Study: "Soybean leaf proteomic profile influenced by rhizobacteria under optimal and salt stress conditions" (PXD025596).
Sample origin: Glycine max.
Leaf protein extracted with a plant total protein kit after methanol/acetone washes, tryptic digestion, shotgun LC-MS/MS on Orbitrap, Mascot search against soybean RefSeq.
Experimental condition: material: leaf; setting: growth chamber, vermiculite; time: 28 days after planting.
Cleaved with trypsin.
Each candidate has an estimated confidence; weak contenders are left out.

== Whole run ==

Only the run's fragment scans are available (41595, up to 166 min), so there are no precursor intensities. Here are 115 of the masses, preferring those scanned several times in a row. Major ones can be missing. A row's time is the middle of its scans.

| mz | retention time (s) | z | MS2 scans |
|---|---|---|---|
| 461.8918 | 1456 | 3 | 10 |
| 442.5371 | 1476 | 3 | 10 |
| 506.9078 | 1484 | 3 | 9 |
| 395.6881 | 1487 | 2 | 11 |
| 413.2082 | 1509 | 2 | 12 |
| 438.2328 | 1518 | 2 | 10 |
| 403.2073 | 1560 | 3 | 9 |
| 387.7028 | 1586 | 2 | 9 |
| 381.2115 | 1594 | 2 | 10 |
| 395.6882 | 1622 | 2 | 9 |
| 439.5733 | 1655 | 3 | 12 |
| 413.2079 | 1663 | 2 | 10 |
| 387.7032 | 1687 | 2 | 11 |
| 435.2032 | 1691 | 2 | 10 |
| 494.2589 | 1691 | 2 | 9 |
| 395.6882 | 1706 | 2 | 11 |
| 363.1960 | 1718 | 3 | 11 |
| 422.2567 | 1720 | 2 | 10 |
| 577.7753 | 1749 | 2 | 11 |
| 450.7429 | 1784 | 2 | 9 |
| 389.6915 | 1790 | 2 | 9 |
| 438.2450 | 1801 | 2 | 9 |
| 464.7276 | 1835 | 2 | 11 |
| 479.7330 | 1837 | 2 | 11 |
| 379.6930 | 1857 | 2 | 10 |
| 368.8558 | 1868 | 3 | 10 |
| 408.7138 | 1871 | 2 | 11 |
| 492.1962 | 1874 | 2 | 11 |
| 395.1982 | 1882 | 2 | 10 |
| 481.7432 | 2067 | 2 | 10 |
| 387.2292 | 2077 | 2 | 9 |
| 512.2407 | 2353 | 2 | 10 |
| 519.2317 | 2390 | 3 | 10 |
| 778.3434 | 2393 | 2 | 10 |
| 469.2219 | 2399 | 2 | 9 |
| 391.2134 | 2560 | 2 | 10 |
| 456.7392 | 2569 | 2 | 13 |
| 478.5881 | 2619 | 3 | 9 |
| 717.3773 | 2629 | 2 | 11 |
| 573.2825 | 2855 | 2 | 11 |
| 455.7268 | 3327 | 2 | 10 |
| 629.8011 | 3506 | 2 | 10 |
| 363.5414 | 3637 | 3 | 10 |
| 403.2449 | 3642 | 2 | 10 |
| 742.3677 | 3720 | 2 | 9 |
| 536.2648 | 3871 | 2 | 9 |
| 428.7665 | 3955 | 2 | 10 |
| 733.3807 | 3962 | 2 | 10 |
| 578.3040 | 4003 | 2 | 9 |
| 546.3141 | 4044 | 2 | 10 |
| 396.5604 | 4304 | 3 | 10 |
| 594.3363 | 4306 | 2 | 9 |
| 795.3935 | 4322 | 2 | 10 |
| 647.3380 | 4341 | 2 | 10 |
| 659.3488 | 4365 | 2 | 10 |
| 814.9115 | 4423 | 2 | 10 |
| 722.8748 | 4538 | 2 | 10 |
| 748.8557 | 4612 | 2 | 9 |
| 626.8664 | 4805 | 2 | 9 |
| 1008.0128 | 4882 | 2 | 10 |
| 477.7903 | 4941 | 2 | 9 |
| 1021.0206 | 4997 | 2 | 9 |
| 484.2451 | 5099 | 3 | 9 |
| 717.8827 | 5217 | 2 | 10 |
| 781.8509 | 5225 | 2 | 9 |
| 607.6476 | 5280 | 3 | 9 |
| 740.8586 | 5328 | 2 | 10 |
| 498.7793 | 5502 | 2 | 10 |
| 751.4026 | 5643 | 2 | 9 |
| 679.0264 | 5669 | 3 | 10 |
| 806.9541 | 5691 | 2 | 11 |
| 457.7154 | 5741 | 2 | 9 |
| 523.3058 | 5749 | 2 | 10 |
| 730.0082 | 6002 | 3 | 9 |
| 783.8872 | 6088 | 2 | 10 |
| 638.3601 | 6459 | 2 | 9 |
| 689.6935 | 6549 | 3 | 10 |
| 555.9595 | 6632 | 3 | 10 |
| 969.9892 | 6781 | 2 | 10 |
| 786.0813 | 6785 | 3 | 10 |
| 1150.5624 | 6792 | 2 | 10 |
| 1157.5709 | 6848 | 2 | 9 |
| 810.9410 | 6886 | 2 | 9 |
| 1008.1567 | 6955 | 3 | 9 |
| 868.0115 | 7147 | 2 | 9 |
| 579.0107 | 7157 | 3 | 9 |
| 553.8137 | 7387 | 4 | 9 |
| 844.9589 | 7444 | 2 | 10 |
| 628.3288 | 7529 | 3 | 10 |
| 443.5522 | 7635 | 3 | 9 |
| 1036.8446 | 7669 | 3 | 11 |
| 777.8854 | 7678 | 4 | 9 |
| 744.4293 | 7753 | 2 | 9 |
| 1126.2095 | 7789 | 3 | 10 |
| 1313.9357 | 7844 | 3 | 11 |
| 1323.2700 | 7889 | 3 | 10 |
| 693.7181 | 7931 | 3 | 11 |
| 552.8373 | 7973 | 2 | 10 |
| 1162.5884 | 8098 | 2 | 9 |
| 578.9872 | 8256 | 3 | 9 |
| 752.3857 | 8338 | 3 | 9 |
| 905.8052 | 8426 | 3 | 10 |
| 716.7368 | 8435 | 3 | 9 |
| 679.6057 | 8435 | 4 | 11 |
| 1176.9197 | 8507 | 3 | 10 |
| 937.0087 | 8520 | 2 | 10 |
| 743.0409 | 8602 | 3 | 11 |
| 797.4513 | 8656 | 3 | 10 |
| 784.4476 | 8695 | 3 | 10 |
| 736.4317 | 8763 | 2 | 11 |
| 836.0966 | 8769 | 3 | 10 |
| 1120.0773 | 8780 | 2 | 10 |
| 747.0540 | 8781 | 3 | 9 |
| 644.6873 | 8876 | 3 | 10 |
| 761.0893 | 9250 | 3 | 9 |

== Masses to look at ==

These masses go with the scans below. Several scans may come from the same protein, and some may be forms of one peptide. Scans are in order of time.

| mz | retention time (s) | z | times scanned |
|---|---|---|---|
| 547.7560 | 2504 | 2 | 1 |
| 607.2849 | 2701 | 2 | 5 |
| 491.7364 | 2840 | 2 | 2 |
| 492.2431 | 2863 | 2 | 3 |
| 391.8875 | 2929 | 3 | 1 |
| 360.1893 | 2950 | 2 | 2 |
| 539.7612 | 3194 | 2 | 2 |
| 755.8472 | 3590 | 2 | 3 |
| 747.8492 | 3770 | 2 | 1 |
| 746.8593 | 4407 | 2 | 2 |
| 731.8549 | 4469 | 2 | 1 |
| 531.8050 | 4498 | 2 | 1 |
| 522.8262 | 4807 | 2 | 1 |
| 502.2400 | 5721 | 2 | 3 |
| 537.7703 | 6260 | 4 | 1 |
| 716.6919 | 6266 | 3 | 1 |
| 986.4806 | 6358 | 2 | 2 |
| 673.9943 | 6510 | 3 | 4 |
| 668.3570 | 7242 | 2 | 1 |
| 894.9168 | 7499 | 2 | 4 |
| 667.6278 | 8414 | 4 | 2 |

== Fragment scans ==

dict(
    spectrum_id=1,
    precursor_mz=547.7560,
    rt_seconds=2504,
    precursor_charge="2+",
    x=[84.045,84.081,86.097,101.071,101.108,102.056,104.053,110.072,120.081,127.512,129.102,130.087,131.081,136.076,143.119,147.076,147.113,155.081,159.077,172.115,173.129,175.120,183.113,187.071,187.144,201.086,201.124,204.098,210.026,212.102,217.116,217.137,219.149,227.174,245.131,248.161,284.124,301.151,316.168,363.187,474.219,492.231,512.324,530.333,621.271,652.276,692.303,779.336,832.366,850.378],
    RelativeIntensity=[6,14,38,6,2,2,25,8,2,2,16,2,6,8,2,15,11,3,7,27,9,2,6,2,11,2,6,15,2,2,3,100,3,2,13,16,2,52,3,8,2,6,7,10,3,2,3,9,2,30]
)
Top candidate: MIASAEEDTK
How sure: confident
Source protein: Alkyl transferase (LOC100789922, I1MBA3)
Ions assigned: 147.11 (y1) | 248.16 (y2) | 363.19 (y3) | 492.23 (y4) | 621.27 (y5) | 692.30 (y6) | 779.34 (y7) | 850.38 (y8) | 245.13 (b2) | 316.17 (b3) | 129.10 (y1-H2O) | 130.09 (y1-NH3) | 474.22 (y4-H2O) | 832.37 (y8-H2O) | 217.14 (a2) | 131.08 (internal AS-CO) | 159.08 (internal AS) | 201.09 (internal AE) | 84.05 (imm(E-H2O)) | 84.08 (imm(K-NH3)) | 86.10 (imm(L/I)) | 101.11 (imm(K)) | 102.06 (imm(E)) | 104.05 (imm(M))

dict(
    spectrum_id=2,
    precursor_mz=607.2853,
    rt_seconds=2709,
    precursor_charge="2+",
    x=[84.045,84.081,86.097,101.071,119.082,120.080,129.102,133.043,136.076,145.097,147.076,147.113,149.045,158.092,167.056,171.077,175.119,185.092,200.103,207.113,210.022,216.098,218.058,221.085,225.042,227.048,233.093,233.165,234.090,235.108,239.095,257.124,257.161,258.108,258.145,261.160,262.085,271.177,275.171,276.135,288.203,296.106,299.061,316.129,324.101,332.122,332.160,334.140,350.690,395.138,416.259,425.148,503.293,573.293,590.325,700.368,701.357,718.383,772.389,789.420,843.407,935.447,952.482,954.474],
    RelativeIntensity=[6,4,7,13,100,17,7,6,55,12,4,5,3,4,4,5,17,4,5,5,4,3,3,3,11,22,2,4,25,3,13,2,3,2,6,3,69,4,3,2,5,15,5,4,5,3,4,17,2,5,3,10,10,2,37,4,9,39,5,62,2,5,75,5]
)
Top candidate: TC(+57.02)YAQSSQIR
How sure: confident
Source protein: Small ribosomal subunit protein eS1 (LOC100813273, C6TI64)
Ions assigned: 175.12 (y1) | 288.20 (y2) | 416.26 (y3) | 503.29 (y4) | 590.33 (y5) | 718.38 (y6) | 789.42 (y7) | 952.48 (y8) | 262.09 (b2) | 425.15 (b3) | 158.09 (y1-NH3) | 271.18 (y2-NH3) | 573.29 (y5-NH3) | 700.37 (y6-H2O) | 701.36 (y6-NH3) | 350.69 (y6-H2O^2) | 772.39 (y7-NH3) | 234.09 (a2) | 200.10 (internal AQ) | 207.11 (internal YA-CO) | 216.10 (internal QS) | 235.11 (internal YA) | 296.11 (internal C(+57.02)Y-CO) | 324.10 (internal C(+57.02)Y) | 395.14 (internal C(+57.02)YA) | 84.05 (imm(Q-NH3)) | 86.10 (imm(L/I)) | 101.07 (imm(Q)) | 133.04 (imm(C(cam))) | 136.08 (imm(Y))

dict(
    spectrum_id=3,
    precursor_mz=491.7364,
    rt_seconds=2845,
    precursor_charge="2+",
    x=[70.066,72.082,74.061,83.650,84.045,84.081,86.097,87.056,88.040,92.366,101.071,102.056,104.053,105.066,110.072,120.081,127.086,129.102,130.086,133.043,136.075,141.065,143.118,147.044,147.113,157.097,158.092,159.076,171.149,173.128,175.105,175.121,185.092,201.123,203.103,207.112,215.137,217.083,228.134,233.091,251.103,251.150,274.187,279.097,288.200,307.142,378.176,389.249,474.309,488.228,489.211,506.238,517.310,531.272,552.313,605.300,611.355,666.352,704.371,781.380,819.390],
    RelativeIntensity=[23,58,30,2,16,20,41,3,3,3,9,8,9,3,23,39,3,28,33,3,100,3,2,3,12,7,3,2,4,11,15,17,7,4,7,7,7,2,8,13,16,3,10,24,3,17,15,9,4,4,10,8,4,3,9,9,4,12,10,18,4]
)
Top candidate: YDVVQAC(+57.02)K
How sure: confident
Source protein: Alkyl transferase (LOC100789922, I1MBA3)
Ions assigned: 147.11 (y1) | 307.14 (y2) | 378.18 (y3) | 506.24 (y4) | 704.37 (y6) | 819.39 (y7) | 279.10 (b2) | 605.30 (b5) | 129.10 (y1-H2O) | 130.09 (y1-NH3) | 488.23 (y4-H2O) | 489.21 (y4-NH3) | 251.10 (a2) | 228.13 (internal VQ) | 72.08 (imm(V)) | 84.05 (imm(Q-NH3)) | 84.08 (imm(K-NH3)) | 88.04 (imm(D)) | 101.07 (imm(Q)) | 133.04 (imm(C(cam))) | 136.08 (imm(Y))
Likely also present: TTDNYTLR, 2+, precursor 492.24. Ions: 203.10 (b2) | 288.20 (y2) | 389.25 (y3) | 552.31 (y4) | 666.35 (y5) | 781.38 (y6)

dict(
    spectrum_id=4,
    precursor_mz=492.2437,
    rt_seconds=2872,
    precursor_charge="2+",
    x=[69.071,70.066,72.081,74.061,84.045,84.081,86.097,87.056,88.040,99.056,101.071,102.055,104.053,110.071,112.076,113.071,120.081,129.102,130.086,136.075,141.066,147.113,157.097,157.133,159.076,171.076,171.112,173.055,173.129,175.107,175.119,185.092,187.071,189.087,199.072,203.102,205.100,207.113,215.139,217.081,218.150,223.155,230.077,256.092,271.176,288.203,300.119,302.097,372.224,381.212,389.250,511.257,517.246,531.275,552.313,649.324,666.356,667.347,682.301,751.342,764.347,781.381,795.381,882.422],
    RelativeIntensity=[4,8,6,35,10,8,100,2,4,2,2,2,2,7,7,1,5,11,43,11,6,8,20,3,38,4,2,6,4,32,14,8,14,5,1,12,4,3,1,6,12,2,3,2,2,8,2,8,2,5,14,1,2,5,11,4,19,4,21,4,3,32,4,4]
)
Top candidate: TTDNYTLR
How sure: confident
Source protein: Small ribosomal subunit protein eS1 (LOC100813273, C6TI64)
Ions assigned: 175.12 (y1) | 288.20 (y2) | 389.25 (y3) | 552.31 (y4) | 666.36 (y5) | 781.38 (y6) | 882.42 (y7) | 203.10 (b2) | 271.18 (y2-NH3) | 372.22 (y3-NH3) | 649.32 (y5-NH3) | 185.09 (b2-H2O) | 300.12 (b3-H2O) | 74.06 (a1) | 175.11 (a2) | 189.09 (internal TD-CO) | 199.07 (internal TD-H2O) | 215.14 (internal TL) | 217.08 (internal TD) | 230.08 (internal DN) | 86.10 (imm(L/I)) | 87.06 (imm(N)) | 88.04 (imm(D)) | 136.08 (imm(Y))

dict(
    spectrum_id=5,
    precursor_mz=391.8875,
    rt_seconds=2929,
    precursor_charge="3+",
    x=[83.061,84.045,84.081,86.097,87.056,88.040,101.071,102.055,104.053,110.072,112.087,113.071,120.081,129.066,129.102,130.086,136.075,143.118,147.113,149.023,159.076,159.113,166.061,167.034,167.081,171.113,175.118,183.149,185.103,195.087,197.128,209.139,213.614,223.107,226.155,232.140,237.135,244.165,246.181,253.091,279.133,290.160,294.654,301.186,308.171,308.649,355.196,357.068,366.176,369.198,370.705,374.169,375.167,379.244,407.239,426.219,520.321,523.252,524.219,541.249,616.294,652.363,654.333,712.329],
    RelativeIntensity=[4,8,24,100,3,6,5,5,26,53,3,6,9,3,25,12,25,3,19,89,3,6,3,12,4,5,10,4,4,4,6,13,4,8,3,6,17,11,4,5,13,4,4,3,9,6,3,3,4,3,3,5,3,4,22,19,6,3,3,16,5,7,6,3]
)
Top candidate: HVAVIIDGHGR
How sure: confident
Source protein: a variant or close relative of Alkyl transferase (LOC100789922, I1MBA3)
Ions assigned: 175.12 (y1) | 232.14 (y2) | 369.20 (y3) | 185.10 (y3^2) | 426.22 (y4) | 213.61 (y4^2) | 541.25 (y5) | 654.33 (y6) | 237.14 (b2) | 308.17 (b3) | 407.24 (b4) | 520.32 (b5) | 524.22 (y5-NH3) | 290.16 (b3-H2O) | 209.14 (a2) | 379.24 (a4) | 143.12 (internal VA-CO) | 171.11 (internal VA) | 195.09 (internal GH) | 86.10 (imm(L/I)) | 88.04 (imm(D)) | 110.07 (imm(H)) | 112.09 (imm(R-NH3))

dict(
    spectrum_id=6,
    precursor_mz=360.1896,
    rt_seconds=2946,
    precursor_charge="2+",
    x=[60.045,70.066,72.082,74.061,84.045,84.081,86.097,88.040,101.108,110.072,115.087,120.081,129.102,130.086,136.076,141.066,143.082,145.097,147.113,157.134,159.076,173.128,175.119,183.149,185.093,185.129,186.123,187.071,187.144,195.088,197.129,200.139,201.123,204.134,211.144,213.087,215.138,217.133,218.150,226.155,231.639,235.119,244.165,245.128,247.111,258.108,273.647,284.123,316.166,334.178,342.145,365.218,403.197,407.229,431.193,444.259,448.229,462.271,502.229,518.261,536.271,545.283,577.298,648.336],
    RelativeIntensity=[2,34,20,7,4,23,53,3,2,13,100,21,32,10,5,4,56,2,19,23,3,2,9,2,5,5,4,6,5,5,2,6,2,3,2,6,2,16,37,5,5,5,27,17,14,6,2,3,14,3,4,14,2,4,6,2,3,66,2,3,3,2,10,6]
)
Top candidate: AADPFAK
How sure: confident
Source protein: Small ribosomal subunit protein eS1 (LOC100813273, C6TI64)
Ions assigned: 147.11 (y1) | 218.15 (y2) | 365.22 (y3) | 462.27 (y4) | 231.64 (y4^2) | 577.30 (y5) | 648.34 (y6) | 143.08 (b2) | 258.11 (b3) | 502.23 (b5) | 129.10 (y1-H2O) | 130.09 (y1-NH3) | 200.14 (y2-H2O) | 201.12 (y2-NH3) | 444.26 (y4-H2O) | 115.09 (a2) | 159.08 (internal AD-CO) | 185.09 (internal DP-CO) | 187.07 (internal AD) | 213.09 (internal DP) | 217.13 (internal PF-CO) | 245.13 (internal PF) | 284.12 (internal ADP) | 316.17 (internal PFA) | 431.19 (internal ADPF) | 70.07 (imm(P)) | 84.08 (imm(K-NH3)) | 88.04 (imm(D)) | 101.11 (imm(K)) | 120.08 (imm(F))

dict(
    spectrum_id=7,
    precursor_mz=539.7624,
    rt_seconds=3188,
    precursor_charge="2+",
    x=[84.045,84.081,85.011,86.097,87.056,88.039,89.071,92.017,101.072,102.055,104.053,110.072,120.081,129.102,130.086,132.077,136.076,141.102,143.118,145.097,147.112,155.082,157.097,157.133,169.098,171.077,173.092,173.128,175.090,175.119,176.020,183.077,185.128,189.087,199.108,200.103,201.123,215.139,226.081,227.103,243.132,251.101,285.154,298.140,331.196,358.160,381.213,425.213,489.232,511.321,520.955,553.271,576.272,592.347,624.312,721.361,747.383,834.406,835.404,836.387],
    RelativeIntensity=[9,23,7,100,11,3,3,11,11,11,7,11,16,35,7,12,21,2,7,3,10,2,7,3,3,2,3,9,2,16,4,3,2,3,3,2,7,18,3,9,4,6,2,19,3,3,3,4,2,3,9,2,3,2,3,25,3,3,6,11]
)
Top candidate: LEDPAQYSR
How sure: confident
Source protein: Acyl-[acyl-carrier-protein] hydrolase (GLYMA_08G349200, A0A0R0J2I4)
Ions assigned: 175.12 (y1) | 425.21 (y3) | 553.27 (y4) | 624.31 (y5) | 721.36 (y6) | 836.39 (y7) | 243.13 (b2) | 358.16 (b3) | 215.14 (a2) | 84.05 (imm(E-H2O)) | 86.10 (imm(L/I)) | 88.04 (imm(D)) | 101.07 (imm(Q)) | 102.06 (imm(E)) | 136.08 (imm(Y))

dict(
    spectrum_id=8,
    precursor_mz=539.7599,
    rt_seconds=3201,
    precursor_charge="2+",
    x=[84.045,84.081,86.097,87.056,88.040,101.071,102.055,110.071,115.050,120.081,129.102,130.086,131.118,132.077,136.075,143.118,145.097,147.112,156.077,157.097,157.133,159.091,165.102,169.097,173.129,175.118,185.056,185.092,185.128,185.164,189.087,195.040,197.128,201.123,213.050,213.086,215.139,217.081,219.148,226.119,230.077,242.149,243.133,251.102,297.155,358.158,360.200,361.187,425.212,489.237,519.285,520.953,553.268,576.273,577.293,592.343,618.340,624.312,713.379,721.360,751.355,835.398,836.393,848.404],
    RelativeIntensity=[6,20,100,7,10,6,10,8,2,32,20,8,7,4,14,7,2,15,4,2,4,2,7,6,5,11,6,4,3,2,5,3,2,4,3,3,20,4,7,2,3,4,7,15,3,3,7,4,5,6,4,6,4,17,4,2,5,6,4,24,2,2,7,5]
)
Same precursor as scan 7 and at about the same time. The peaks in common include that scan's b2, b3, y1, y3, y4, y5, y6 and y7.
Top candidate: LEDPAQYSR
How sure: confident
Source protein: Acyl-[acyl-carrier-protein] hydrolase (GLYMA_08G349200, A0A0R0J2I4)
Ions assigned: 175.12 (y1) | 425.21 (y3) | 553.27 (y4) | 624.31 (y5) | 721.36 (y6) | 361.19 (y6^2) | 836.39 (y7) | 243.13 (b2) | 358.16 (b3) | 215.14 (a2) | 297.16 (internal PAQ) | 84.05 (imm(E-H2O)) | 86.10 (imm(L/I)) | 88.04 (imm(D)) | 101.07 (imm(Q)) | 102.06 (imm(E)) | 136.08 (imm(Y))

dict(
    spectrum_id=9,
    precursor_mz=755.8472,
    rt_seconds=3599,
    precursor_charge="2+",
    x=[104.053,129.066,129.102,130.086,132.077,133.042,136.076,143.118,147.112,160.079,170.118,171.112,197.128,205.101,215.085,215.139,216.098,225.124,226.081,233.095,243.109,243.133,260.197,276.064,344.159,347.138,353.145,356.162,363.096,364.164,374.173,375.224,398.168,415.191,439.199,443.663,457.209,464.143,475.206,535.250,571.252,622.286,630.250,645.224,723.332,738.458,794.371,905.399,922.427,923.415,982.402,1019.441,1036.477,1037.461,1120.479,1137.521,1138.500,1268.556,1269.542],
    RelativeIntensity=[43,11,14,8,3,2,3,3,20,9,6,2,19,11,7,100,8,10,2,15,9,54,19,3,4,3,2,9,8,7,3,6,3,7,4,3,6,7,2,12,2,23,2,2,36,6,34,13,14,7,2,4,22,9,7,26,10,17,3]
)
Top candidate: EIMTNQATSC(+57.02)DLK
How sure: confident
Source protein: Small ribosomal subunit protein eS1 (LOC100813273, C6TI64)
Ions assigned: 147.11 (y1) | 260.20 (y2) | 375.22 (y3) | 535.25 (y4) | 622.29 (y5) | 723.33 (y6) | 794.37 (y7) | 922.43 (y8) | 1036.48 (y9) | 1137.52 (y10) | 1268.56 (y11) | 243.13 (b2) | 374.17 (b3) | 129.10 (y1-H2O) | 130.09 (y1-NH3) | 905.40 (y8-NH3) | 1019.44 (y9-NH3) | 225.12 (b2-H2O) | 356.16 (b3-H2O) | 457.21 (b4-H2O) | 571.25 (b5-H2O) | 215.14 (a2) | 205.10 (internal MT-CO) | 215.09 (internal MT-H2O) | 216.10 (internal TN) | 233.10 (internal MT) | 243.11 (internal NQ) | 276.06 (internal C(+57.02)D) | 347.14 (internal MTN) | 363.10 (internal SC(+57.02)D) | 415.19 (internal TNQA) | 464.14 (internal TSC(+57.02)D) | 104.05 (imm(M)) | 133.04 (imm(C(cam)))

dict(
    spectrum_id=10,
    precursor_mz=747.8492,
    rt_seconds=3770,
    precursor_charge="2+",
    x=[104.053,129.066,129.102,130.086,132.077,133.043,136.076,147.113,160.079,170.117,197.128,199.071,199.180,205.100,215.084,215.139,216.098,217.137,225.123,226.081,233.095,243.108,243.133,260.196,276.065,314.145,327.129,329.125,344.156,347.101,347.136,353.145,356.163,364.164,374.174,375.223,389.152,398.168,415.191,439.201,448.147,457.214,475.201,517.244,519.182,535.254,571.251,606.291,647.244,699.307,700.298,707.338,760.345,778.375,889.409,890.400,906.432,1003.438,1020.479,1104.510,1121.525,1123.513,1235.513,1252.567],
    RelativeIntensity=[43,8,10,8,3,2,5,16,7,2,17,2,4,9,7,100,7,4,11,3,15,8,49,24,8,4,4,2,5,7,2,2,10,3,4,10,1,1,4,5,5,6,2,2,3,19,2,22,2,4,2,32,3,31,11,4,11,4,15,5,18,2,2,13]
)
Top candidate: EIMTNQATAC(+57.02)DLK
How sure: confident
Source protein: a variant or close relative of Small ribosomal subunit protein eS1 (LOC100813273, C6TI64)
Ions assigned: 147.11 (y1) | 260.20 (y2) | 375.22 (y3) | 535.25 (y4) | 606.29 (y5) | 707.34 (y6) | 778.38 (y7) | 906.43 (y8) | 1020.48 (y9) | 1121.53 (y10) | 1252.57 (y11) | 243.13 (b2) | 374.17 (b3) | 889.41 (b8) | 129.10 (y1-H2O) | 130.09 (y1-NH3) | 517.24 (y4-H2O) | 225.12 (b2-H2O) | 356.16 (b3-H2O) | 457.21 (b4-H2O) | 571.25 (b5-H2O) | 699.31 (b6-H2O) | 700.30 (b6-NH3) | 215.14 (a2) | 205.10 (internal MT-CO) | 215.08 (internal MT-H2O) | 216.10 (internal TN) | 233.10 (internal MT) | 243.11 (internal NQ) | 276.07 (internal C(+57.02)D) | 314.15 (internal NQA) | 329.13 (internal MTN-H2O) | 344.16 (internal TNQ) | 347.10 (internal AC(+57.02)D) | 347.14 (internal MTN) | 415.19 (internal TNQA) | 448.15 (internal TAC(+57.02)D) | 104.05 (imm(M)) | 133.04 (imm(C(cam)))

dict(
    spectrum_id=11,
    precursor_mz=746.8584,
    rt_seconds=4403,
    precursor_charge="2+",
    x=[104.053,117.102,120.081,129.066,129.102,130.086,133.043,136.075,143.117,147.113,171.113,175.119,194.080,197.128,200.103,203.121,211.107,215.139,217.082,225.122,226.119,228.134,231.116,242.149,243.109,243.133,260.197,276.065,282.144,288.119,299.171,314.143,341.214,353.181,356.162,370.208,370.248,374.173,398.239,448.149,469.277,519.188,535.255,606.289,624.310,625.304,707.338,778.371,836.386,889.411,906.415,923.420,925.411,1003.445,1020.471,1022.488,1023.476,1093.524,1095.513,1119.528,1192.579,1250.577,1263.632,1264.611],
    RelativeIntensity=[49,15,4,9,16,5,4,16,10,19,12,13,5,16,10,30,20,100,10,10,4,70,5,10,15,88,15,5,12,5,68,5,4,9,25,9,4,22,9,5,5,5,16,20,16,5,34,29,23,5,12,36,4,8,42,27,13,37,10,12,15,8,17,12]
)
Top candidate: EIMVNQATAC(+57.02)DLK
How sure: confident
Source protein: a variant or close relative of Small ribosomal subunit protein eS1 (LOC100813273, C6TI64)
Ions assigned: 147.11 (y1) | 260.20 (y2) | 535.26 (y4) | 606.29 (y5) | 707.34 (y6) | 778.37 (y7) | 1020.47 (y9) | 1119.53 (y10) | 1250.58 (y11) | 243.13 (b2) | 374.17 (b3) | 129.10 (y1-H2O) | 130.09 (y1-NH3) | 889.41 (y8-NH3) | 1003.45 (y9-NH3) | 225.12 (b2-H2O) | 356.16 (b3-H2O) | 215.14 (a2) | 200.10 (internal QA) | 203.12 (internal MV-CO) | 231.12 (internal MV) | 243.11 (internal NQ) | 276.07 (internal C(+57.02)D) | 314.14 (internal NQA) | 448.15 (internal TAC(+57.02)D) | 104.05 (imm(M)) | 133.04 (imm(C(cam)))
Likely also present: VQAVAVSPDSFQSR, 2+, precursor 745.88. Ions: 175.12 (y1) | 228.13 (b2) | 299.17 (b3) | 398.24 (b4) | 469.28 (b5) | 624.31 (y5) | 836.39 (y7) | 923.42 (y8) | 1022.49 (y9) | 1093.52 (y10) | 1263.63 (y12)

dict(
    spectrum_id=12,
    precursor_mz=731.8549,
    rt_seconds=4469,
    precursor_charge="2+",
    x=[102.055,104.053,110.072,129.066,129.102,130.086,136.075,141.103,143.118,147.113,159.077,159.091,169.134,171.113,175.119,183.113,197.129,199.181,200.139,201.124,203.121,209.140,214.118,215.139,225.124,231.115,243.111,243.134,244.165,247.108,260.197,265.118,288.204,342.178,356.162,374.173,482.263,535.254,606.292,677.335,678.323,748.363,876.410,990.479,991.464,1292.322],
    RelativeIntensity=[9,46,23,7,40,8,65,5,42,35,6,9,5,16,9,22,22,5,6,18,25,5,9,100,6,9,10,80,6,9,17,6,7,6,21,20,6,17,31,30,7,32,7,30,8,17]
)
Top candidate: EIMVNQAAAC(+57.02)DLK
How sure: confident
Source protein: a variant or close relative of Small ribosomal subunit protein eS1 (LOC100813273, C6TI64)
Ions assigned: 147.11 (y1) | 260.20 (y2) | 535.25 (y4) | 606.29 (y5) | 677.34 (y6) | 748.36 (y7) | 243.13 (b2) | 374.17 (b3) | 129.10 (y1-H2O) | 130.09 (y1-NH3) | 225.12 (b2-H2O) | 356.16 (b3-H2O) | 102.06 (a1) | 215.14 (a2) | 203.12 (internal MV-CO) | 214.12 (internal VN) | 231.12 (internal MV) | 243.11 (internal NQ) | 342.18 (internal VNQ) | 104.05 (imm(M))

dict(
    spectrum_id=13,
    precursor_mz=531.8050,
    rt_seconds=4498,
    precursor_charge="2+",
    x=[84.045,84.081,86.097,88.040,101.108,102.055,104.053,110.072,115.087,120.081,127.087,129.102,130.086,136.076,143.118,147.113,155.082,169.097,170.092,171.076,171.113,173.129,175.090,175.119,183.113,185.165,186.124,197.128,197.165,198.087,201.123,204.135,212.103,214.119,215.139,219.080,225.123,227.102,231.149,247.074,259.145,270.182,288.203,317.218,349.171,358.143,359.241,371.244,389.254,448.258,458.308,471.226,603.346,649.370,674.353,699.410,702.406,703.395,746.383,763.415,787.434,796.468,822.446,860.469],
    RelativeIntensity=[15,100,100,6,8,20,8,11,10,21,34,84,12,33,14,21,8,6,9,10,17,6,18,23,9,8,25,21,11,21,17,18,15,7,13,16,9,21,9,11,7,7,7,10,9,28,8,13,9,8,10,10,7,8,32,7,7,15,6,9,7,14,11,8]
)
Top candidate: KFIPEMIGK
How sure: confident
Source protein: a variant or close relative of Small ribosomal subunit protein eS1 (LOC100813273, C6TI64)
Ions assigned: 147.11 (y1) | 204.14 (y2) | 317.22 (y3) | 448.26 (y4) | 674.35 (y6) | 787.43 (y7) | 389.25 (b3) | 746.38 (b6) | 129.10 (y1-H2O) | 130.09 (y1-NH3) | 186.12 (y2-H2O) | 259.15 (b2-NH3) | 371.24 (b3-H2O) | 101.11 (a1) | 358.14 (internal PEM) | 471.23 (internal IPEM) | 84.05 (imm(E-H2O)) | 84.08 (imm(K-NH3)) | 86.10 (imm(L/I)) | 102.06 (imm(E)) | 104.05 (imm(M)) | 120.08 (imm(F))

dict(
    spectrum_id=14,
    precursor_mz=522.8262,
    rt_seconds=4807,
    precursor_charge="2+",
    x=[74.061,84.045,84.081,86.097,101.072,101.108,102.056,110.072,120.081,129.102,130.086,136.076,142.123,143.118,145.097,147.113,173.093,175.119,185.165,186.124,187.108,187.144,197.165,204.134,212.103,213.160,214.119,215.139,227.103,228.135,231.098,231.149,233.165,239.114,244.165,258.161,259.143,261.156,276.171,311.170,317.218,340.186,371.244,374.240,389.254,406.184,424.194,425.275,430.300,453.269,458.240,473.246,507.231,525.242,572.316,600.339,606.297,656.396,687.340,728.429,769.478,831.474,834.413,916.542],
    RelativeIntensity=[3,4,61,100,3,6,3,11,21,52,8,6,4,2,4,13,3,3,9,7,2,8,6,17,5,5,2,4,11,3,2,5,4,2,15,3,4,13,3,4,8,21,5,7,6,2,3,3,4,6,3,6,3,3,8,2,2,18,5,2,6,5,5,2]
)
Top candidate: KFIPEIIGK
How sure: confident
Source protein: Small ribosomal subunit protein eS1 (LOC100813273, C6TI64)
Ions assigned: 147.11 (y1) | 204.13 (y2) | 317.22 (y3) | 430.30 (y4) | 656.40 (y6) | 769.48 (y7) | 916.54 (y8) | 276.17 (b2) | 389.25 (b3) | 728.43 (b6) | 129.10 (y1-H2O) | 130.09 (y1-NH3) | 186.12 (y2-H2O) | 187.11 (y2-NH3) | 258.16 (b2-H2O) | 259.14 (b2-NH3) | 371.24 (b3-H2O) | 101.11 (a1) | 340.19 (internal IPE) | 453.27 (internal IPEI) | 84.05 (imm(E-H2O)) | 84.08 (imm(K-NH3)) | 86.10 (imm(L/I)) | 102.06 (imm(E)) | 120.08 (imm(F))

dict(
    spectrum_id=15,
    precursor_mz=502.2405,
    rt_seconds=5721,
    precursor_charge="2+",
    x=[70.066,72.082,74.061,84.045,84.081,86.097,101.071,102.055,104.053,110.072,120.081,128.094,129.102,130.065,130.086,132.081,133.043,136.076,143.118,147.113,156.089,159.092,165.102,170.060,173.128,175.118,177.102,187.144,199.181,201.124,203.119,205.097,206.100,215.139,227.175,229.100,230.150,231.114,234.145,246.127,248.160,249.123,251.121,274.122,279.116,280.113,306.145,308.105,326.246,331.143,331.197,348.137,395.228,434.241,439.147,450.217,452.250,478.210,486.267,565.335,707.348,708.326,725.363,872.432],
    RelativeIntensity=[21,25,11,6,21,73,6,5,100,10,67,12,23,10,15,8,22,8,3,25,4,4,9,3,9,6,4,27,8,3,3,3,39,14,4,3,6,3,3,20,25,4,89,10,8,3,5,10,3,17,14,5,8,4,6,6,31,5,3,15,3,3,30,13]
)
Top candidate: MFC(+57.02)IGFTK
How sure: confident
Source protein: Small ribosomal subunit protein eS1 (LOC100813273, C6TI64)
Ions assigned: 147.11 (y1) | 248.16 (y2) | 395.23 (y3) | 452.25 (y4) | 565.34 (y5) | 725.36 (y6) | 872.43 (y7) | 279.12 (b2) | 439.15 (b3) | 129.10 (y1-H2O) | 130.09 (y1-NH3) | 230.15 (y2-H2O) | 434.24 (y4-H2O) | 707.35 (y6-H2O) | 251.12 (a2) | 177.10 (internal GF-CO) | 205.10 (internal GF) | 231.11 (internal FT-H2O) | 246.13 (internal C(+57.02)I-CO) | 249.12 (internal FT) | 274.12 (internal C(+57.02)I) | 280.11 (internal FC(+57.02)-CO) | 306.15 (internal GFT) | 308.11 (internal FC(+57.02)) | 331.14 (internal C(+57.02)IG) | 478.21 (internal FC(+57.02)IG) | 74.06 (imm(T)) | 84.08 (imm(K-NH3)) | 86.10 (imm(L/I)) | 104.05 (imm(M)) | 120.08 (imm(F)) | 133.04 (imm(C(cam)))

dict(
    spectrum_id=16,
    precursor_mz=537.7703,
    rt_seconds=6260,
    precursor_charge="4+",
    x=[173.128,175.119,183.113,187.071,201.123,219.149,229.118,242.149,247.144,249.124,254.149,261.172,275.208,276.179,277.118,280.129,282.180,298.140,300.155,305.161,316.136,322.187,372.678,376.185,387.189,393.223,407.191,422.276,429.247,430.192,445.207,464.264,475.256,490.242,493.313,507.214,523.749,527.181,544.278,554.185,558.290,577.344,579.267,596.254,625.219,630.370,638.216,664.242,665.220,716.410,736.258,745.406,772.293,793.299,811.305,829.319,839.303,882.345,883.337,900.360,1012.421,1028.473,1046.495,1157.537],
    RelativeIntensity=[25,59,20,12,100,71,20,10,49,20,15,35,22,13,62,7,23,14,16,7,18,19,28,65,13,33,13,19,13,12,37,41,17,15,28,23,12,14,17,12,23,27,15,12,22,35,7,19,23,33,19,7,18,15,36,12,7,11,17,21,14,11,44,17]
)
Top candidate: VFEVSLADLQGDEDHAFKK
How sure: confident
Source protein: Small ribosomal subunit protein eS1 (LOC100813273, C6TI64)
Ions assigned: 275.21 (y2) | 422.28 (y3) | 493.31 (y4) | 630.37 (y5) | 745.41 (y6) | 1046.50 (y9) | 523.75 (y9^2) | 247.14 (b2) | 376.19 (b3) | 475.26 (b4) | 1028.47 (y9-H2O) | 579.27 (y10-NH3^2) | 544.28 (b5-H2O) | 219.15 (a2) | 300.16 (internal LAD) | 387.19 (internal SLAD)

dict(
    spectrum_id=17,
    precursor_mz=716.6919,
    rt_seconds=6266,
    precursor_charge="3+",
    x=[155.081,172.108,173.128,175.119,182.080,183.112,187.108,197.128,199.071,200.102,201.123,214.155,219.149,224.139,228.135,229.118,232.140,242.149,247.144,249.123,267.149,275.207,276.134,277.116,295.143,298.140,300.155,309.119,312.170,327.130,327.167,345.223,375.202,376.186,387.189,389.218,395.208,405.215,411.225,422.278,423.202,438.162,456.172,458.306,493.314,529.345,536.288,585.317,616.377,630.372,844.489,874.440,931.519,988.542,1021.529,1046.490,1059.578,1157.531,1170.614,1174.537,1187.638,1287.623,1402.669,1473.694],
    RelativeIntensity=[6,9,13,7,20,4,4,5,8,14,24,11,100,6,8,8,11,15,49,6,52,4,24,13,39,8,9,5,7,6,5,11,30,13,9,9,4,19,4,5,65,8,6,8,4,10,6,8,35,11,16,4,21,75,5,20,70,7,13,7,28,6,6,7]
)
Same neutral mass as scan 16, in a different charge state and at about the same time. Recurring here: that scan's b2, b3, y2, y3, y4, y5 and y9.
Top candidate: VFEVSLADLQGDEDHAFKK
How sure: confident
Source protein: Small ribosomal subunit protein eS1 (LOC100813273, C6TI64)
Ions assigned: 275.21 (y2) | 422.28 (y3) | 493.31 (y4) | 630.37 (y5) | 874.44 (y7) | 1046.49 (y9) | 1174.54 (y10) | 1287.62 (y11) | 1402.67 (y12) | 1473.69 (y13) | 247.14 (b2) | 376.19 (b3) | 1157.53 (y10-NH3) | 219.15 (a2) | 300.16 (internal LAD) | 387.19 (internal SLAD)
Likely also present: FVQAGSEVSALLGR, 2+, precursor 717.39. Ions: 175.12 (y1) | 232.14 (y2) | 345.22 (y3) | 375.20 (b3) | 458.31 (y4) | 529.35 (y5) | 616.38 (y6) | 844.49 (y8) | 931.52 (y9) | 988.54 (y10) | 1059.58 (y11) | 1187.64 (y12)

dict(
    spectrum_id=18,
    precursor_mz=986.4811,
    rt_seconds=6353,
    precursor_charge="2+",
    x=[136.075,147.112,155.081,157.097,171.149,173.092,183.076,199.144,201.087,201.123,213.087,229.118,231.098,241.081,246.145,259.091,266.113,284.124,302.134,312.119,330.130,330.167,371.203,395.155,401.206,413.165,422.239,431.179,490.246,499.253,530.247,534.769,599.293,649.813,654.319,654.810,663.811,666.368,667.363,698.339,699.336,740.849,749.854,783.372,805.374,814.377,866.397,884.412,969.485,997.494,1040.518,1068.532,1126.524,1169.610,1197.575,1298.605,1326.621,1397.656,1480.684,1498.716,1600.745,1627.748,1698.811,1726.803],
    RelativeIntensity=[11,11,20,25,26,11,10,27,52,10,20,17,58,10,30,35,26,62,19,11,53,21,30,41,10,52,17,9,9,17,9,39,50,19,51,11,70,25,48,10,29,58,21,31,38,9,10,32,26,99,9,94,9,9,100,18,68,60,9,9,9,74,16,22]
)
Top candidate: VDRPADETLAEEATEVVGA
How sure: confident
Source protein: a variant or close relative of Small ribosomal subunit protein eS1 (LOC100813273, C6TI64)
Ions assigned: 246.15 (y3) | 371.20 (b3) | 654.32 (b6) | 783.37 (b7) | 884.41 (b8) | 997.49 (b9) | 499.25 (b9^2) | 1068.53 (b10) | 534.77 (b10^2) | 1197.58 (b11) | 599.29 (b11^2) | 1326.62 (b12) | 663.81 (b12^2) | 1397.66 (b13) | 699.34 (b13^2) | 1498.72 (b14) | 749.85 (b14^2) | 1627.75 (b15) | 814.38 (b15^2) | 1726.80 (b16) | 866.40 (b8-H2O) | 490.25 (b9-H2O^2) | 654.81 (b12-H2O^2) | 1480.68 (b14-H2O) | 740.85 (b14-H2O^2) | 805.37 (b15-H2O^2) | 1698.81 (a16) | 155.08 (internal AT-H2O) | 157.10 (internal VG) | 171.15 (internal VV-CO) | 173.09 (internal AT) | 183.08 (internal AE-H2O) | 199.14 (internal VV) | 201.09 (internal AE) | 201.12 (internal EV-CO) | 213.09 (internal ET-H2O) | 229.12 (internal EV) | 231.10 (internal ET) | 241.08 (internal EE-H2O) | 259.09 (internal EE) | 284.12 (internal PAD) | 302.13 (internal EAT) | 312.12 (internal AEE-H2O) | 330.13 (internal AEE) | 330.17 (internal TEV) | 401.21 (internal ATEV) | 413.17 (internal PADE) | 431.18 (internal EEAT)

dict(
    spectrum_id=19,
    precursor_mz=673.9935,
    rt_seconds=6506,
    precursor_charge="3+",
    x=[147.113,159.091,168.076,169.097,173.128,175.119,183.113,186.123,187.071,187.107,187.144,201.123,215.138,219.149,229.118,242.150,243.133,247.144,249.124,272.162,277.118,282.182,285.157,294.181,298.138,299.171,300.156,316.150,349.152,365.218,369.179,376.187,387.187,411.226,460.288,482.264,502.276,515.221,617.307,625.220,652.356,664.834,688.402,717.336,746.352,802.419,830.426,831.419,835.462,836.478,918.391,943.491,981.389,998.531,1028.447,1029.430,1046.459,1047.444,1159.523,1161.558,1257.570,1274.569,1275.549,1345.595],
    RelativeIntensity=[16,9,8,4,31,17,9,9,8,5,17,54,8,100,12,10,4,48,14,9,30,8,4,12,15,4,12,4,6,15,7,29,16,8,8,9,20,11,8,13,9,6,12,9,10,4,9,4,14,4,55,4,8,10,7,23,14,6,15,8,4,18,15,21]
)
Compared with scan 16, the neutral mass is about 128.09 Da lighter. Shared peaks include scan 16's b2 and b3. Moved by the same mass: that scan's y2 to 147.11 (y1 here), y3 to 294.18 (y2 here), y4 to 365.22 (y3 here), y5 to 502.28 (y4 here), y6 to 617.31 (y5 here).
Top candidate: VFEVSLADLQGDEDHAFK
How sure: confident
Source protein: Small ribosomal subunit protein eS1 (LOC100813273, C6TI64)
Ions assigned: 147.11 (y1) | 294.18 (y2) | 365.22 (y3) | 183.11 (y3^2) | 502.28 (y4) | 617.31 (y5) | 746.35 (y6) | 918.39 (y8) | 1046.46 (y9) | 1159.52 (y10) | 1274.57 (y11) | 1345.60 (y12) | 247.14 (b2) | 376.19 (b3) | 243.13 (y4-NH3^2) | 300.16 (y5-H2O^2) | 1028.45 (y9-H2O) | 1029.43 (y9-NH3) | 515.22 (y9-NH3^2) | 219.15 (a2) | 169.10 (internal VS-H2O) | 173.13 (internal SL-CO) | 187.07 (internal AD) | 187.11 (internal VS) | 201.12 (internal SL) | 229.12 (internal EV) | 242.15 (internal LQ) | 249.12 (internal FE-CO) | 272.16 (internal SLA) | 277.12 (internal FE) | 298.14 (internal EVS-H2O) | 299.17 (internal LQG) | 316.15 (internal EVS) | 387.19 (internal SLAD)

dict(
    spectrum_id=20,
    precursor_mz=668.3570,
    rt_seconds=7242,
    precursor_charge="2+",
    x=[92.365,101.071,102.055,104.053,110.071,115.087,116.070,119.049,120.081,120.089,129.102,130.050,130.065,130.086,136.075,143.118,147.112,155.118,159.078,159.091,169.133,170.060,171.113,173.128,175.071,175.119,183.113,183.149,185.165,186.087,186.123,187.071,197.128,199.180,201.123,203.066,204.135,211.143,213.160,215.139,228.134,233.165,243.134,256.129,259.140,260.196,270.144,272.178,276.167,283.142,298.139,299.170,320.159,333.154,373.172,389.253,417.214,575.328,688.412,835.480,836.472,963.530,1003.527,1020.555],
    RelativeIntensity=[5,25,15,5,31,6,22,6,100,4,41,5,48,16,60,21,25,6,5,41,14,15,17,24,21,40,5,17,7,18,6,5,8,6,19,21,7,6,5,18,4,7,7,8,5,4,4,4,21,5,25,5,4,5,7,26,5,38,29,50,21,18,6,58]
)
Top candidate: DSLGQFLWLTR
How sure: confident
Source protein: Cyclase family protein (LOC100816766, C6TFP5)
Ions assigned: 175.12 (y1) | 276.17 (y2) | 389.25 (y3) | 575.33 (y4) | 688.41 (y5) | 835.48 (y6) | 963.53 (y7) | 1020.56 (y8) | 203.07 (b2) | 373.17 (b4) | 259.14 (y2-NH3) | 1003.53 (y8-NH3) | 298.14 (b3-H2O) | 175.07 (a2) | 143.12 (internal LG-CO) | 171.11 (internal LG) | 173.13 (internal SL-CO) | 183.11 (internal SL-H2O) | 186.09 (internal GQ) | 197.13 (internal LT-H2O) | 201.12 (internal SL) | 215.14 (internal LT) | 299.17 (internal LGQ) | 333.15 (internal GQF) | 101.07 (imm(Q)) | 120.08 (imm(F)) | 159.09 (imm(W))

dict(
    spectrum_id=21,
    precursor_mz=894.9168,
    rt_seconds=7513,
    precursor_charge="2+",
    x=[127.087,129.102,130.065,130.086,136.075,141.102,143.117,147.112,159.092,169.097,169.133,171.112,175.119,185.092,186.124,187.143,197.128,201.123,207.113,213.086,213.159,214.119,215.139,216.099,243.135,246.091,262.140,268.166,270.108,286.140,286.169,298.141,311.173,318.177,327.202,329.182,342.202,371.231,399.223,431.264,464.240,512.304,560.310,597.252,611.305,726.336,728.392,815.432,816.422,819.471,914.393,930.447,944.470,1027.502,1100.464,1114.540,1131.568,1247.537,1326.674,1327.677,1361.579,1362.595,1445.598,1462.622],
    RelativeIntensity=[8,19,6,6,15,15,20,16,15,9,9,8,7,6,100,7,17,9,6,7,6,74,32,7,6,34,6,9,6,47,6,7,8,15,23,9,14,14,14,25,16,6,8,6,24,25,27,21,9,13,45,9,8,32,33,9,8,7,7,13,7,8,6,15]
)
Top candidate: NVLTNFWGMDFTTDK
How sure: confident
Source protein: Small ribosomal subunit protein eS1 (LOC100813273, C6TI64)
Ions assigned: 147.11 (y1) | 262.14 (y2) | 464.24 (y4) | 611.31 (y5) | 726.34 (y6) | 914.39 (y8) | 1100.46 (y9) | 1247.54 (y10) | 1361.58 (y11) | 1462.62 (y12) | 214.12 (b2) | 327.20 (b3) | 129.10 (y1-H2O) | 130.09 (y1-NH3) | 1445.60 (y12-NH3) | 186.12 (a2) | 187.14 (internal LT-CO) | 197.13 (internal LT-H2O) | 213.16 (internal VL) | 215.14 (internal LT) | 216.10 (internal TN) | 311.17 (internal LTN-H2O) | 329.18 (internal LTN) | 159.09 (imm(W))
Likely also present: AVDLLYDTALISSGFSPDSPAELGNK, 3+, precursor 894.11. Ions: 171.11 (b2) | 286.14 (b3) | 318.18 (y3) | 399.22 (b4) | 431.26 (y4) | 512.30 (b5) | 728.39 (y7) | 930.45 (y9) | 1027.50 (y10) | 1114.54 (y11)

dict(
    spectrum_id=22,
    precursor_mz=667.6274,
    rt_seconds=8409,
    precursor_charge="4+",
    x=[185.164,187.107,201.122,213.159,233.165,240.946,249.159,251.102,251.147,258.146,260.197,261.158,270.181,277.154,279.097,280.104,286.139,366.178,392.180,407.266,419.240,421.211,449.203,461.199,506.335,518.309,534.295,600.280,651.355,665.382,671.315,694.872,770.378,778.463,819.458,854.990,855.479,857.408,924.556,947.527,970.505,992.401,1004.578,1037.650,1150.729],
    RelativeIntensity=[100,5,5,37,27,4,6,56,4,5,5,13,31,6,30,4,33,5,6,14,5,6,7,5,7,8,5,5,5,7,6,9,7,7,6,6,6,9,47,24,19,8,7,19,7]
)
Top candidate: LVGIDYLSVAAYDHLIPAHLVFLK
How sure: probable
Source protein: Cyclase family protein (LOC100816766, C6TFP5)
Ions assigned: 260.20 (y2) | 407.27 (y3) | 506.34 (y4) | 924.56 (y8) | 1037.65 (y9) | 1150.73 (y10) | 947.53 (y17^2) | 213.16 (b2) | 270.18 (b3) | 185.16 (a2) | 187.11 (internal SV) | 201.12 (internal LS) | 233.17 (internal FL-CO) | 249.16 (internal YL-CO) | 251.10 (internal DY-CO) | 251.15 (internal HL) | 258.15 (internal SVA) | 261.16 (internal FL) | 277.15 (internal YL) | 279.10 (internal DY) | 286.14 (internal GID) | 366.18 (internal DHL) | 392.18 (internal IDY) | 419.24 (internal IPAH) | 449.20 (internal GIDY) | 518.31 (internal PAHLV)

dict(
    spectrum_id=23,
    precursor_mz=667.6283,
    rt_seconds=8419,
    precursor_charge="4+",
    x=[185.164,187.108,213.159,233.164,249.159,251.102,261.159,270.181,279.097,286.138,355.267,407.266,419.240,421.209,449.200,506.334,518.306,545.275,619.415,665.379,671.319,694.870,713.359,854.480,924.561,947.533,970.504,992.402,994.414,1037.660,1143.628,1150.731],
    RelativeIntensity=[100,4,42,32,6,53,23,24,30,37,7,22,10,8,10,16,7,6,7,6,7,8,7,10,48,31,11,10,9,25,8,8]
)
Same precursor as scan 22 and at about the same time. Recurring here: that scan's b2, b3, y3, y4, y8, y9, y10 and y17^2.
Top candidate: LVGIDYLSVAAYDHLIPAHLVFLK
How sure: probable
Source protein: Cyclase family protein (LOC100816766, C6TFP5)
Ions assigned: 407.27 (y3) | 506.33 (y4) | 619.42 (y5) | 924.56 (y8) | 1037.66 (y9) | 1150.73 (y10) | 854.48 (y15^2) | 947.53 (y17^2) | 213.16 (b2) | 270.18 (b3) | 185.16 (a2) | 187.11 (internal SV) | 233.16 (internal FL-CO) | 251.10 (internal DY-CO) | 261.16 (internal FL) | 279.10 (internal DY) | 286.14 (internal GID) | 419.24 (internal IPAH) | 449.20 (internal GIDY) | 518.31 (internal PAHLV) | 665.38 (internal PAHLVF)

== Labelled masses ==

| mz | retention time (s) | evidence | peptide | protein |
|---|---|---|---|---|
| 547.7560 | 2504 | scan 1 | MIASAEEDTK | Alkyl transferase (I1MBA3) |
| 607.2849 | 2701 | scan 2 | TC(+57.02)YAQSSQIR | Small ribosomal subunit protein eS1 (C6TI64) |
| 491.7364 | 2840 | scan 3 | YDVVQAC(+57.02)K | Alkyl transferase (I1MBA3) |
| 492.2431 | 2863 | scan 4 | TTDNYTLR | Small ribosomal subunit protein eS1 (C6TI64) |
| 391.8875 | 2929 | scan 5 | HVAVIIDGHGR | a variant or close relative of Alkyl transferase (I1MBA3) |
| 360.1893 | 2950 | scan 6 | AADPFAK | Small ribosomal subunit protein eS1 (C6TI64) |
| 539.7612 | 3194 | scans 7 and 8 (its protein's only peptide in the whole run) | LEDPAQYSR | Acyl-[acyl-carrier-protein] hydrolase (A0A0R0J2I4) (rests on one peptide) |
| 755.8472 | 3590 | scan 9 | EIMTNQATSC(+57.02)DLK | Small ribosomal subunit protein eS1 (C6TI64) |
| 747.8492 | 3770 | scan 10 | EIMTNQATAC(+57.02)DLK | a variant or close relative of Small ribosomal subunit protein eS1 (C6TI64) |
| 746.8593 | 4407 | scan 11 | EIMVNQATAC(+57.02)DLK | a variant or close relative of Small ribosomal subunit protein eS1 (C6TI64) |
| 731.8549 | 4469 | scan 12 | EIMVNQAAAC(+57.02)DLK | a variant or close relative of Small ribosomal subunit protein eS1 (C6TI64) |
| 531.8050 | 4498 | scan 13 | KFIPEMIGK | a variant or close relative of Small ribosomal subunit protein eS1 (C6TI64) |
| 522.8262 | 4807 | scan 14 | KFIPEIIGK | Small ribosomal subunit protein eS1 (C6TI64) |
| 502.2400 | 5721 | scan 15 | MFC(+57.02)IGFTK | Small ribosomal subunit protein eS1 (C6TI64) |
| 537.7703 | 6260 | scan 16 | VFEVSLADLQGDEDHAFKK | Small ribosomal subunit protein eS1 (C6TI64) |
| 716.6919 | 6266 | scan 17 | VFEVSLADLQGDEDHAFKK | Small ribosomal subunit protein eS1 (C6TI64) |
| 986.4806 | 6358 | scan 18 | VDRPADETLAEEATEVVGA | a variant or close relative of Small ribosomal subunit protein eS1 (C6TI64) |
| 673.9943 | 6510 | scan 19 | VFEVSLADLQGDEDHAFK | Small ribosomal subunit protein eS1 (C6TI64) |
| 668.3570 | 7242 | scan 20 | DSLGQFLWLTR | Cyclase family protein (C6TFP5) |
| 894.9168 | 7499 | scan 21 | NVLTNFWGMDFTTDK | Small ribosomal subunit protein eS1 (C6TI64) |
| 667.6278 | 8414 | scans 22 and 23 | LVGIDYLSVAAYDHLIPAHLVFLK | Cyclase family protein (C6TFP5) |

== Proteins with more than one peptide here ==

- Scans 1, 3 and 5: 3 peptides of Alkyl transferase (LOC100789922, I1MBA3) or of its close relatives.
- Scans 2, 4, 6, 9, 10, 11, 12, 13, 14, 15, 16, 17, 18, 19 and 21: 14 peptides of Small ribosomal subunit protein eS1 (LOC100813273, C6TI64) or of its close relatives.
- Scans 20, 22 and 23: 2 peptides of Cyclase family protein (LOC100816766, C6TFP5). These scans cover residues 57-67 and 187-210 of its 253 residues.